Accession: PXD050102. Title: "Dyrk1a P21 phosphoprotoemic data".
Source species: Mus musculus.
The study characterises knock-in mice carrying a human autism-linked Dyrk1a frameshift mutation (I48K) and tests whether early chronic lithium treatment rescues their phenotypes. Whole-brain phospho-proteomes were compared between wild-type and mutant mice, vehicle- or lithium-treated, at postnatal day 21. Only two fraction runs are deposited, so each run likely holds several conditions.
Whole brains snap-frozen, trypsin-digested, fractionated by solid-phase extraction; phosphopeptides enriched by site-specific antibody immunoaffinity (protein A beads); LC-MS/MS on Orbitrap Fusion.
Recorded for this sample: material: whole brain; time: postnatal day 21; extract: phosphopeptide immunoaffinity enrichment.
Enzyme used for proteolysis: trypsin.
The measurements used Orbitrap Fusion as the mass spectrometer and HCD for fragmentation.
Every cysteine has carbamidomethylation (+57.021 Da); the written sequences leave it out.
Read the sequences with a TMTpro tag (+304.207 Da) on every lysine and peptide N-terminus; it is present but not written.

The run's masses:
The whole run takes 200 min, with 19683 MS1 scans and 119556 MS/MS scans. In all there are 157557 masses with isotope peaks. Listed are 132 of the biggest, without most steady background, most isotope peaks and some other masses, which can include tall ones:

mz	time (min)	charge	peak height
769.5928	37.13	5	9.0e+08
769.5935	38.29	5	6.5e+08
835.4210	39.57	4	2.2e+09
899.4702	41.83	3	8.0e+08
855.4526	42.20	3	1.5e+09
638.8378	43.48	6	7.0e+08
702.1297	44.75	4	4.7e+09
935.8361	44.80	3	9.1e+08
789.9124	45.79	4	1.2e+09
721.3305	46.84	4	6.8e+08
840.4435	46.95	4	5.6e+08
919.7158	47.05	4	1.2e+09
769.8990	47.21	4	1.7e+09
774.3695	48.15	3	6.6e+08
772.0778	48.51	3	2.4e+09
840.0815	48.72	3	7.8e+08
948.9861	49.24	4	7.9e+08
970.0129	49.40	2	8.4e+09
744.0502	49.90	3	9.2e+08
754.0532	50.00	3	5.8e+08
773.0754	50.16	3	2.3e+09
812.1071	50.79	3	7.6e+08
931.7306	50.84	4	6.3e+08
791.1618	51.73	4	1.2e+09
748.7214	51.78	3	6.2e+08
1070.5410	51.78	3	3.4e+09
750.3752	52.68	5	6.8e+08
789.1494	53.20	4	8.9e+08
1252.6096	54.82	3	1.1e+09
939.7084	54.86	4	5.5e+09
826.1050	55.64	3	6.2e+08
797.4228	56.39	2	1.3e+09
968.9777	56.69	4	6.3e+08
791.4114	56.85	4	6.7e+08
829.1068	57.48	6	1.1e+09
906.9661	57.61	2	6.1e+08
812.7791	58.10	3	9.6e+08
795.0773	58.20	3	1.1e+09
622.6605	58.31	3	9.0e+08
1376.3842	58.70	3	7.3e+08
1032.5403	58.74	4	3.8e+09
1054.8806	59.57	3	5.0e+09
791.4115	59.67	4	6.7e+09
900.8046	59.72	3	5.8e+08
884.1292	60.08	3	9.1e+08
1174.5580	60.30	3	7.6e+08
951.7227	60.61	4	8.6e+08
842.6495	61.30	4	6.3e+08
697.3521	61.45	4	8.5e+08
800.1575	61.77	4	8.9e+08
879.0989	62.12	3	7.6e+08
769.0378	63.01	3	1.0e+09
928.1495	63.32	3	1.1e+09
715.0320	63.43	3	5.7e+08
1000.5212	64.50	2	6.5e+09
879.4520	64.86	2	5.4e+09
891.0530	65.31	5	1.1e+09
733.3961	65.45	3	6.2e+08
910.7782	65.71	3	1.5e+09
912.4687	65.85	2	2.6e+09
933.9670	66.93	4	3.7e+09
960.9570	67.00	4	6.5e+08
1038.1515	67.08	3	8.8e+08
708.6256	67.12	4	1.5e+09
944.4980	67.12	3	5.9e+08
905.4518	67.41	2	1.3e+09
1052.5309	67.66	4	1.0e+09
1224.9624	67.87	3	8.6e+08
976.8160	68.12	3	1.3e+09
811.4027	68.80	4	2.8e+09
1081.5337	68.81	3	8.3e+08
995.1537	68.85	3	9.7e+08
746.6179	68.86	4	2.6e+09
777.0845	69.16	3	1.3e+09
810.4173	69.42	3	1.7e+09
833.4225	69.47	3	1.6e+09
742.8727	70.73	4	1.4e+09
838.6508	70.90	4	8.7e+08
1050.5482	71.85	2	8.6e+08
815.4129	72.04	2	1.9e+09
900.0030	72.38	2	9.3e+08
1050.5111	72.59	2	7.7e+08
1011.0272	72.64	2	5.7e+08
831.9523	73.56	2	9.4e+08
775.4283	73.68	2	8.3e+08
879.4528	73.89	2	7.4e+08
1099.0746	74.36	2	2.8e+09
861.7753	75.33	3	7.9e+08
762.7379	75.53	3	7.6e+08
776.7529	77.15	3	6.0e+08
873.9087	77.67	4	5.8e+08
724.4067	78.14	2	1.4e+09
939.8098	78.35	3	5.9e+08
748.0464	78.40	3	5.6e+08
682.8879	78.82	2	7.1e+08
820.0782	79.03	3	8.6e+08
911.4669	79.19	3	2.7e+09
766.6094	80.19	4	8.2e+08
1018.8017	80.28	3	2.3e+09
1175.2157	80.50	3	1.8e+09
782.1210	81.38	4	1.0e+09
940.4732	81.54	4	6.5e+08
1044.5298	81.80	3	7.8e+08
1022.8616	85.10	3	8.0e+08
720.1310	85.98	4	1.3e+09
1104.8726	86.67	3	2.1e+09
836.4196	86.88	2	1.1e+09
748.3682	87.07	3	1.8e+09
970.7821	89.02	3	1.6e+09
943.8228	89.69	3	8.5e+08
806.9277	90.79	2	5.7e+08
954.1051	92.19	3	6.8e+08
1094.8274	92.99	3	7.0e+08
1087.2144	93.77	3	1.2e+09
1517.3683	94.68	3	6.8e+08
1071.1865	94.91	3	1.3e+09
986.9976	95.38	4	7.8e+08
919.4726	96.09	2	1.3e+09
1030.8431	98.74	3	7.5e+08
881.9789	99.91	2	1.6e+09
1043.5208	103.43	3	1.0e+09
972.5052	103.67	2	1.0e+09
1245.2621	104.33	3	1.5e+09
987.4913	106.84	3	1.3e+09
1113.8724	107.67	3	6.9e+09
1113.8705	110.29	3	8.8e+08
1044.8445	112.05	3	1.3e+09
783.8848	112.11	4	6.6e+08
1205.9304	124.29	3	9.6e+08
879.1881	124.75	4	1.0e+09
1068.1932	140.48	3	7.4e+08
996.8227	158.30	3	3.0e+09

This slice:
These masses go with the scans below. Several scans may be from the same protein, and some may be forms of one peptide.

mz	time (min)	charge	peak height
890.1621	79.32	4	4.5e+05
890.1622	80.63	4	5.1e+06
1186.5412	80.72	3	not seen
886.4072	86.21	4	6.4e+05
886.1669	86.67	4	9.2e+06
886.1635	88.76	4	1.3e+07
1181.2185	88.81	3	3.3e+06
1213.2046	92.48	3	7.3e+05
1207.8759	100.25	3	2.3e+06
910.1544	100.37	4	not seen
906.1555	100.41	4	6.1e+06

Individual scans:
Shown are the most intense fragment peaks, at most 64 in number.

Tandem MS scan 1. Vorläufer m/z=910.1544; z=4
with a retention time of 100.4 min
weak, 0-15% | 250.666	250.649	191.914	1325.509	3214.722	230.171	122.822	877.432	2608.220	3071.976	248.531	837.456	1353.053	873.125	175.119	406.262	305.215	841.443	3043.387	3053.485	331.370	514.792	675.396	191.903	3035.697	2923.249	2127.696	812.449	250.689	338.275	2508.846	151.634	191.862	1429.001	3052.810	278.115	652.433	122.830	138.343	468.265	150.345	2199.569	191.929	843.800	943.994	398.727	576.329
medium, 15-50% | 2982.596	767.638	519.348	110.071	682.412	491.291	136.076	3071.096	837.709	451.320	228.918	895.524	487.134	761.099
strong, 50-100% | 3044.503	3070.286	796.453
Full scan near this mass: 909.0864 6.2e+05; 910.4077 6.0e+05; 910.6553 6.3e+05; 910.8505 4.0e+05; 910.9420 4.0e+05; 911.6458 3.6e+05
Potential peptides:
* TLYNVEEEDNTPSTHFS[+79.9663]PPSS[+79.9663]PSM[+15.9949]VVHR	doubtful
* TLYNVEEEDNT[+79.9663]PSTHFS[+79.9663]PPSSPSM[+15.9949]VVHR	doubtful
* TLYNVEEEDNTPSTHFSPPS[+79.9663]S[+79.9663]PSM[+15.9949]VVHR	doubtful
* TLYNVEEEDNTPS[+79.9663]THFS[+79.9663]PPSSPSM[+15.9949]VVHR	doubtful
Explained peaks (best match): y1 +R 175.119, y7 841.443, b1 +T 406.262, b2 +L 519.348, b3 +Y 682.412, b4 +N 796.453, b5 +V 895.524, imm H 110.071, imm Y 136.076, tag ion 305.215

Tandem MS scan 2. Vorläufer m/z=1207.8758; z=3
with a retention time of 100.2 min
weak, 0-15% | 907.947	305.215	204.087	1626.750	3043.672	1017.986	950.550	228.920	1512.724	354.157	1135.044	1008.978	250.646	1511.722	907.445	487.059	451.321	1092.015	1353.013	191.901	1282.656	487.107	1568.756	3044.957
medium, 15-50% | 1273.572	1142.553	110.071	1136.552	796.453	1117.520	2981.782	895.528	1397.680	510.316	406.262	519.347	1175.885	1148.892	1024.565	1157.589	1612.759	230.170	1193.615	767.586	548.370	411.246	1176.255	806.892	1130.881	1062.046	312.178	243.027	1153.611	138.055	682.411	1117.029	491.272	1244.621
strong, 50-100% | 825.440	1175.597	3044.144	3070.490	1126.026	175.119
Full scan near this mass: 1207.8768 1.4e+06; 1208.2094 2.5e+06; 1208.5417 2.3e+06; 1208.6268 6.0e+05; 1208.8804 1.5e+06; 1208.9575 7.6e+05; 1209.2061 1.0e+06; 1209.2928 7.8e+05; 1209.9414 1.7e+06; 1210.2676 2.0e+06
Potential peptides:
* TLYNVEEEDNTPSTHFS[+79.9663]PPSS[+79.9663]PSMVVHR	fairly confident
* TLYNVEEEDNTPSTHFS[+79.9663]PPS[+79.9663]SPSMVVHR	doubtful
Explained peaks (best match): y1 +R 175.119, y2 +H 312.178, y3 +V 411.246, y4 +V 510.316, y7 +PSM 825.440, y11 1273.572, b1 +T 406.262, b2 +L 519.347, b3 +Y 682.411, b4 +N 796.453, b5 +V 895.528, b6 +E 1024.565, b7 +E 1153.611, b8 +E 1282.656, b9 +D 1397.680, b10 +N 1511.722, b11 +T 1612.759, b15(2+) 1017.986, y11-98 1175.597, b15-18(2+) 1008.978, b17-98(2+) 1126.026, imm H 110.071, tag ion 305.215, b10 M+1 1512.724

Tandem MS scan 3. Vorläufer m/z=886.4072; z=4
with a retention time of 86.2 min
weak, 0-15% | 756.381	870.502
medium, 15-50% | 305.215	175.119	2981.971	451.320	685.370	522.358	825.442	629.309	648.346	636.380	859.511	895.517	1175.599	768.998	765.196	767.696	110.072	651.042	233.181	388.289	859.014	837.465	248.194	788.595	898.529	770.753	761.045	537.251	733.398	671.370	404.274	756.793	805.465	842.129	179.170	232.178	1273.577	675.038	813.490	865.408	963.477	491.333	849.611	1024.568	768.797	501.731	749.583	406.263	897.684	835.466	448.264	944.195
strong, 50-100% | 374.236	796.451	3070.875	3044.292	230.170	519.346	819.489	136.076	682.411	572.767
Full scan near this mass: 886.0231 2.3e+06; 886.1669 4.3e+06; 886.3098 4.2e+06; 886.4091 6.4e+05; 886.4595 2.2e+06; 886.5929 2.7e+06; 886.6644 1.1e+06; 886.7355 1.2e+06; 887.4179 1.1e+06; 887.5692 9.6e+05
Potential peptides:
* TLYNVEEEDNTPSTHFSPPSS[+79.9663]PSMVVHR picked at isotope +1	leaning
* TLYNVEEEDN[+0.9840]TPSTHFSPPS[+79.9663]SPSMVVHR	doubtful
* TLYNVEEEDNTPSTHFSPPS[+79.9663]SPSMVVHR picked at isotope +1	doubtful
Explained peaks (best match): y1 +R 175.119, y7 825.442, y11 1273.577, b1 +T 406.263, b2 +L 519.346, b3 +Y 682.411, b4 +N 796.451, b5 +V 895.517, b6 +E 1024.568, y11-98 1175.599, imm H 110.072, imm Y 136.076, tag ion 305.215

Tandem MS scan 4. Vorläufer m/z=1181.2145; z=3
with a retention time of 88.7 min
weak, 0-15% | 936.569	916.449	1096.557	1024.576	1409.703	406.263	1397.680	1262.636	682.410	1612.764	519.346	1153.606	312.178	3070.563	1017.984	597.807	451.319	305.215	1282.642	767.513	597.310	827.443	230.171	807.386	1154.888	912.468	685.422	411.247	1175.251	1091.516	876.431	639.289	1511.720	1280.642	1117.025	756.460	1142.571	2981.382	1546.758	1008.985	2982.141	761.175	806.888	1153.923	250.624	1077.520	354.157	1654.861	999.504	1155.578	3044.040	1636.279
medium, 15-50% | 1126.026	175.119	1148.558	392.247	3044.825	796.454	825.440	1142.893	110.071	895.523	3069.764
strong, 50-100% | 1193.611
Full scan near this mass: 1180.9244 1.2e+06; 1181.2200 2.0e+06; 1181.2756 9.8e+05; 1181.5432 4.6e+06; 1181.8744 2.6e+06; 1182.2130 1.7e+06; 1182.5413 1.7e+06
Relative to scan 2, the neutral mass is about 79.98 Da lighter. Recurring here: that scan's b9, b10, b11, b15(2+), y1, y2, y3 and y7. Moved by the same mass: that scan's y11 to 1193.611.
Potential peptides:
* TLYNVEEEDNTPSTHFS[+79.9663]PPSSPSMVVHR	confident
Explained peaks: y1 +R 175.119, y2 +H 312.178, y3 +V 411.247, y7 825.440, y8 +S 912.468, y9 +S 999.504, y10 +P 1096.557, y11 +P 1193.611, y11(2+) 597.310, b1 +T 406.263, b2 +L 519.346, b3 +Y 682.410, b4 +N 796.454, b5 +V 895.523, b7 +EE 1153.606, b8 +E 1282.642, b9 +D 1397.680, b10 +N 1511.720, b11 +T 1612.764, b15(2+) 1017.984, b16(2+) +F 1091.516, y12-98 1262.636, y13-98 1409.703, y14-98 1546.758, y17-98(2+) 916.449, b15-18(2+) 1008.985, b17-98(2+) 1126.026, precursor-98(3+) 1148.558, imm H 110.071, tag ion 305.215, y11(2+) M+1 597.807

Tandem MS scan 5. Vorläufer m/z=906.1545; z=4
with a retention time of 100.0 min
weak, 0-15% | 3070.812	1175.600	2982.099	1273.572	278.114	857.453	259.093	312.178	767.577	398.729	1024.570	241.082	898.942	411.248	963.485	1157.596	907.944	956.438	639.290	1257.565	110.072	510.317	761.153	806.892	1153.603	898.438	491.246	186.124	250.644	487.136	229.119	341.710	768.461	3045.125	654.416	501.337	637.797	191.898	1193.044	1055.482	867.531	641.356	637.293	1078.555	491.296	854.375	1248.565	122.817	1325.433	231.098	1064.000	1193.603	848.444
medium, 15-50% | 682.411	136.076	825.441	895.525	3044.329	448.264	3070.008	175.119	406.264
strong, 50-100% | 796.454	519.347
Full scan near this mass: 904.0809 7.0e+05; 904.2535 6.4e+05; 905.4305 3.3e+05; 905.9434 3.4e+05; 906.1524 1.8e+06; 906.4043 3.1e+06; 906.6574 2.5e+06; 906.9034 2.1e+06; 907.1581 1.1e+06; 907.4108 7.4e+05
Same neutral mass as scan 2, at another charge and at about the same time. Shared peaks include scan 2's b6, b7, y1, y2, y3, y4, y7 and y11.
Potential peptides:
* TLYNVEEEDNTPSTHFS[+79.9663]PPSS[+79.9663]PSMVVHR	leaning
* TLYNVEEEDNTPSTHFS[+79.9663]PPS[+79.9663]SPSMVVHR	doubtful
Explained peaks (best match): y1 +R 175.119, y2 +H 312.178, y3 +V 411.248, y4 +V 510.317, y5 +M 641.356, y7 +PS 825.441, y11 1273.572, y11(2+) 637.293, b1 +T 406.264, b2 +L 519.347, b3 +Y 682.411, b4 +N 796.454, b5 +V 895.525, b6 +E 1024.570, b7 +E 1153.603, y10-98 1078.555, y11-98 1175.600, y17-98(2+) 956.438, b2-18 501.337, a3 654.416, a4 768.461, a5 867.531, int VE 229.119, int EE-28 231.098, int EE-18 241.082, int EE 259.093, int YN 278.114, imm H 110.072, imm Y 136.076, y11(2+) M+1 637.797

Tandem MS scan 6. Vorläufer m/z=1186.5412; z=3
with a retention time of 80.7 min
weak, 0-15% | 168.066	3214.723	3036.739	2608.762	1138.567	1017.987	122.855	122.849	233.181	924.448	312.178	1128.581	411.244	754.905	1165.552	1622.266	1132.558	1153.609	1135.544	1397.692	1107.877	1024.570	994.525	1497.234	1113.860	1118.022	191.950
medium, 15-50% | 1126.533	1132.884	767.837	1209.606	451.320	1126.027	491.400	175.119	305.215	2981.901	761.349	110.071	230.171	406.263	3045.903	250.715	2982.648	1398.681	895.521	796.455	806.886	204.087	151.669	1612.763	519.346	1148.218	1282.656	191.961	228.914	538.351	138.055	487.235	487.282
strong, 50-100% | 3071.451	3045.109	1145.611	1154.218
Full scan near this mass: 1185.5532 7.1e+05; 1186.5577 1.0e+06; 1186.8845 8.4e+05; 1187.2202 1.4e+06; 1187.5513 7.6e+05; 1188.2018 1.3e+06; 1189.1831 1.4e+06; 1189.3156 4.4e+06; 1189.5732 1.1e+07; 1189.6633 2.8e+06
Relative to scan 4, the neutral mass is about 15.98 Da heavier. Shared peaks include scan 4's b7, b8, b9, b11, b15(2+), y1, y2 and y3. Moved by the same mass: that scan's y11 to 1209.606.
Potential peptides:
* TLYNVEEEDNTPSTHFS[+79.9663]PPSSPSM[+15.9949]VVHR	fairly confident
Explained peaks: y1 +R 175.119, y2 +H 312.178, y3 +V 411.244, y11 1209.606, b1 +T 406.263, b2 +L 519.346, b4 +YN 796.455, b5 +V 895.521, b6 +E 1024.570, b7 +E 1153.609, b8 +E 1282.656, b9 +D 1397.692, b11 +NT 1612.763, b15(2+) 1017.987, y11-64 1145.611, y17-98(2+) 924.448, b17-98(2+) 1126.027, imm H 110.071, tag ion 305.215, b17-98(2+) M+1 1126.533

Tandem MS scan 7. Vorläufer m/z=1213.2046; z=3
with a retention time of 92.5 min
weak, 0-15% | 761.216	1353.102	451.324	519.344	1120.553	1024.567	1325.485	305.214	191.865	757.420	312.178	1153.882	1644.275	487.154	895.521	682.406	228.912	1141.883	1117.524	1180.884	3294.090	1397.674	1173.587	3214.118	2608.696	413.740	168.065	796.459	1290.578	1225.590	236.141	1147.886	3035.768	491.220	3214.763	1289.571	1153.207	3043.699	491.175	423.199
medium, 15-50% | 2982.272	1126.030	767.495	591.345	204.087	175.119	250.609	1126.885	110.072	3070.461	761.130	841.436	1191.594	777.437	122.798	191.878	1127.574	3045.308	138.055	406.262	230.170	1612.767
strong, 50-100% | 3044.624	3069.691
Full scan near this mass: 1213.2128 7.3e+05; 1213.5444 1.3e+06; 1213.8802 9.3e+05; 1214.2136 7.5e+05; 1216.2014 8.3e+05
Against scan 6, the neutral mass is about 79.99 Da heavier. Recurring here: scan 6's b2, b4, b5, b6, b9, b11, y1 and y2. Moved by the same mass: scan 6's y11 to 1289.571.
Potential peptides:
* TLYNVEEEDNTPSTHFS[+79.9663]PPSS[+79.9663]PSM[+15.9949]VVHR	leaning
* TLYNVEEEDNTPSTHFS[+79.9663]PPS[+79.9663]SPSM[+15.9949]VVHR	doubtful
Explained peaks (best match): y1 +R 175.119, y2 +H 312.178, y7 841.436, y11 1289.571, b1 +T 406.262, b2 +L 519.344, b3 +Y 682.406, b4 +N 796.459, b5 +V 895.521, b6 +E 1024.567, b9 +EED 1397.674, b11 +NT 1612.767, y7-64 777.437, y11-98 1191.594, b17-98(2+) 1126.030, int PSTH 423.199, imm H 110.072, tag ion 305.214, y11 M+1 1290.578

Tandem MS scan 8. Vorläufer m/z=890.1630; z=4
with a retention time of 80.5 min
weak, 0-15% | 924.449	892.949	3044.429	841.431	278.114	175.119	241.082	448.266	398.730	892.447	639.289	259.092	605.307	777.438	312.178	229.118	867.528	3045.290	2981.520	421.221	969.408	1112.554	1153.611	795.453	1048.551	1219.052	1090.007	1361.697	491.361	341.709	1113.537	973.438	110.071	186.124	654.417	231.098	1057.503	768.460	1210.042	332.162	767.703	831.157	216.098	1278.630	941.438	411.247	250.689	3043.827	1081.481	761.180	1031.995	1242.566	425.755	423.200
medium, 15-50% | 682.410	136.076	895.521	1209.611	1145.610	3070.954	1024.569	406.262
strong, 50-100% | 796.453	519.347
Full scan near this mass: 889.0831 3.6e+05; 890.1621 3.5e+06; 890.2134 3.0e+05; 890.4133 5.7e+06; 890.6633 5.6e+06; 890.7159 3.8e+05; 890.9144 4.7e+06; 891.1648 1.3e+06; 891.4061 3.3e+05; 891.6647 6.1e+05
Same neutral mass as scan 6, at another charge and at about the same time. The peaks in common include scan 6's b4, b5, b6, b7, y1, y2, y3 and y11.
Potential peptides:
* TLYNVEEEDNTPSTHFS[+79.9663]PPSSPSM[+15.9949]VVHR	fairly confident
Explained peaks: y1 +R 175.119, y2 +H 312.178, y3 +V 411.247, y7 841.431, y7(2+) 421.221, y10 +PSS 1112.554, y11 +P 1209.611, y11(2+) 605.307, y17(2+) 973.438, b1 +T 406.262, b2 +L 519.347, b3 +Y 682.410, b4 +N 796.453, b5 +V 895.521, b6 +E 1024.569, b7 +E 1153.611, y7-64 777.438, y10-64 1048.551, y11-64 1145.610, y12-98 1278.630, y17-98(2+) 924.449, y17-64(2+) 941.438, y19-98(2+) 1031.995, a3 654.417, a4 768.460, a5 867.528, int NT 216.098, int VE 229.118, int EE-28 231.098, int EE-18 241.082, int EE 259.092, int YN 278.114, int PSTH 423.200, imm H 110.071, imm Y 136.076

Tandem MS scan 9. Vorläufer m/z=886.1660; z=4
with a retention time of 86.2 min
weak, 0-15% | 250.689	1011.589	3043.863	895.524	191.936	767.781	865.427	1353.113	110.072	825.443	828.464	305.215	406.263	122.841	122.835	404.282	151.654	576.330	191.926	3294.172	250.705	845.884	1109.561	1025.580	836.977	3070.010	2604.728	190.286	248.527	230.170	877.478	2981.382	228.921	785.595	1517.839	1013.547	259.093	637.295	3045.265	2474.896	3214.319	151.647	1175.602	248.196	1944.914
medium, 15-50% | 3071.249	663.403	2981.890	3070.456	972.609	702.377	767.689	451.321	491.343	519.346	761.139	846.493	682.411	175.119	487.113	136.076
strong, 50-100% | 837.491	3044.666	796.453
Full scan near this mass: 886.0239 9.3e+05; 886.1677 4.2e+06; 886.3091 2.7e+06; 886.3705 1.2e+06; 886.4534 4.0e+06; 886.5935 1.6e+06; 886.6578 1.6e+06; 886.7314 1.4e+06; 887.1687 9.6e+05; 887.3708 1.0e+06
The same neutral mass as scan 4, at another charge, but 3 min earlier. A modification may sit on another residue here, which would move the fragments between the two sites. The peaks in common include that scan's b1, b2, b3, b4, b5, y1 and y7.
Potential peptides:
* TLYNVEEEDNTPSTHFSPPSS[+79.9663]PSMVVHR	leaning
* TLYNVEEEDNTPSTHFSPPS[+79.9663]SPSMVVHR	doubtful
Explained peaks (best match): y1 +R 175.119, y7 825.443, y11(2+) 637.295, b1 +T 406.263, b2 +L 519.346, b3 +Y 682.411, b4 +N 796.453, b5 +V 895.524, y11-98 1175.602, imm H 110.072, imm Y 136.076, tag ion 305.215

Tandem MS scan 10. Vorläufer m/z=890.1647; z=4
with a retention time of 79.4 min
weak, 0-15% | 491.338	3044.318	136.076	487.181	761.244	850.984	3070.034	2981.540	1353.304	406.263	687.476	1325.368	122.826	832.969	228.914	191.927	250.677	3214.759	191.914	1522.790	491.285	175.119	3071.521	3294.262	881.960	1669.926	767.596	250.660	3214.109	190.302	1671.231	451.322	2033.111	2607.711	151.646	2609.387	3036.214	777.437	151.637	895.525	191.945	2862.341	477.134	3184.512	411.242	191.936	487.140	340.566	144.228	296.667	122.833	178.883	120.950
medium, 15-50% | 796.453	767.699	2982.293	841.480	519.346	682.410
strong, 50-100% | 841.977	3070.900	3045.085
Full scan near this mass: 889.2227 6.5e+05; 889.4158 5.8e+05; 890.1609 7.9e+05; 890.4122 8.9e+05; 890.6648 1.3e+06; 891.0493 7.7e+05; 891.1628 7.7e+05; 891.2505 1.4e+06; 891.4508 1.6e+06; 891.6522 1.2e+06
Potential peptides:
* TLYNVEEEDNTPSTHFS[+79.9663]PPSSPSM[+15.9949]VVHR	doubtful
* TLYNVEEEDNTPSTHFSPPSS[+79.9663]PSM[+15.9949]VVHR	doubtful
* TLYNVEEEDNT[+79.9663]PSTHFSPPSSPSM[+15.9949]VVHR	doubtful
* TLYNVEEEDNTPS[+79.9663]THFSPPSSPSM[+15.9949]VVHR	doubtful
Explained peaks (best match): y1 +R 175.119, y3 +VH 411.242, b1 +T 406.263, b2 +L 519.346, b3 +Y 682.410, b4 +N 796.453, b5 +V 895.525, y7-64 777.437, imm Y 136.076

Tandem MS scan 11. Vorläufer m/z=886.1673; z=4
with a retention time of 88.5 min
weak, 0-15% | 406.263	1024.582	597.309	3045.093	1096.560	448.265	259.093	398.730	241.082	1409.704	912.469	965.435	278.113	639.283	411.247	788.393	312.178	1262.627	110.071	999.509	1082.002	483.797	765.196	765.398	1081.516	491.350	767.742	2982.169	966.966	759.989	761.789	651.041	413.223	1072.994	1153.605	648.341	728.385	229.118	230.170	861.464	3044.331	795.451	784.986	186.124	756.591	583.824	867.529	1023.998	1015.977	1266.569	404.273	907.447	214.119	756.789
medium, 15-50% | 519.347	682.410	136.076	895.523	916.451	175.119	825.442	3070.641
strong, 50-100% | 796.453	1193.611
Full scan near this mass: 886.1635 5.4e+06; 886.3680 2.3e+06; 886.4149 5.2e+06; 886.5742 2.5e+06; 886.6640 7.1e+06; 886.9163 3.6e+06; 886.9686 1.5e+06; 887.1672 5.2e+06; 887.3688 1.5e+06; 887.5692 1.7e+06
Same neutral mass as scan 4, at another charge and at about the same time. Shared peaks include that scan's y2, y3, y7, y8, y9, y10, y11 and y11(2+).
Potential peptides:
* TLYNVEEEDNTPSTHFS[+79.9663]PPSSPSMVVHR	confident
Explained peaks: y1 +R 175.119, y2 +H 312.178, y3 +V 411.247, y6 +SMV 728.385, y7 +P 825.442, y7(2+) 413.223, y8 +S 912.469, y9 +S 999.509, y10 +P 1096.560, y11 +P 1193.611, y11(2+) 597.309, y17(2+) 965.435, y19(2+) +NT 1072.994, b1 +T 406.263, b2 +L 519.347, b3 +Y 682.410, b4 +N 796.453, b5 +V 895.523, b7 +EE 1153.605, y12-98 1262.627, y13-98 1409.704, y17-98(2+) 916.451, y18-98(2+) 966.966, y19-98(2+) 1023.998, y20-98(2+) 1081.516, a2 491.350, a5 867.529, int NV-28 186.124, int NV 214.119, int VE 229.118, int EE-18 241.082, int EE 259.093, int YN 278.113, imm H 110.071, imm Y 136.076

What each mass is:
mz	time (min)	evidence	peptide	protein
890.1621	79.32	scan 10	TLYNVEEEDNTPSTHFS[+79.9663]PPSSPSM[+15.9949]VVHR (only a guess)	Grm1, if the peptide is right
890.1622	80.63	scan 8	TLYNVEEEDNTPSTHFS[+79.9663]PPSSPSM[+15.9949]VVHR	Grm1
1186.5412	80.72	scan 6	TLYNVEEEDNTPSTHFS[+79.9663]PPSSPSM[+15.9949]VVHR	Grm1
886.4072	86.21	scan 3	TLYNVEEEDNTPSTHFSPPSS[+79.9663]PSMVVHR picked at isotope +1 (modification uncertain)	Grm1
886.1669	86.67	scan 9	TLYNVEEEDNTPSTHFSPPSS[+79.9663]PSMVVHR (site uncertain)	Grm1
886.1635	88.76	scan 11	TLYNVEEEDNTPSTHFS[+79.9663]PPSSPSMVVHR	Grm1
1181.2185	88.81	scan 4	TLYNVEEEDNTPSTHFS[+79.9663]PPSSPSMVVHR	Grm1
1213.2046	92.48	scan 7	TLYNVEEEDNTPSTHFS[+79.9663]PPSS[+79.9663]PSM[+15.9949]VVHR (site uncertain)	Grm1
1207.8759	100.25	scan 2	TLYNVEEEDNTPSTHFS[+79.9663]PPSS[+79.9663]PSMVVHR (site uncertain)	Grm1
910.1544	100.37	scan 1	TLYNVEEEDNTPSTHFS[+79.9663]PPSS[+79.9663]PSM[+15.9949]VVHR (only a guess)	Grm1, if the peptide is right
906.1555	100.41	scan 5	TLYNVEEEDNTPSTHFS[+79.9663]PPSS[+79.9663]PSMVVHR (site uncertain)	Grm1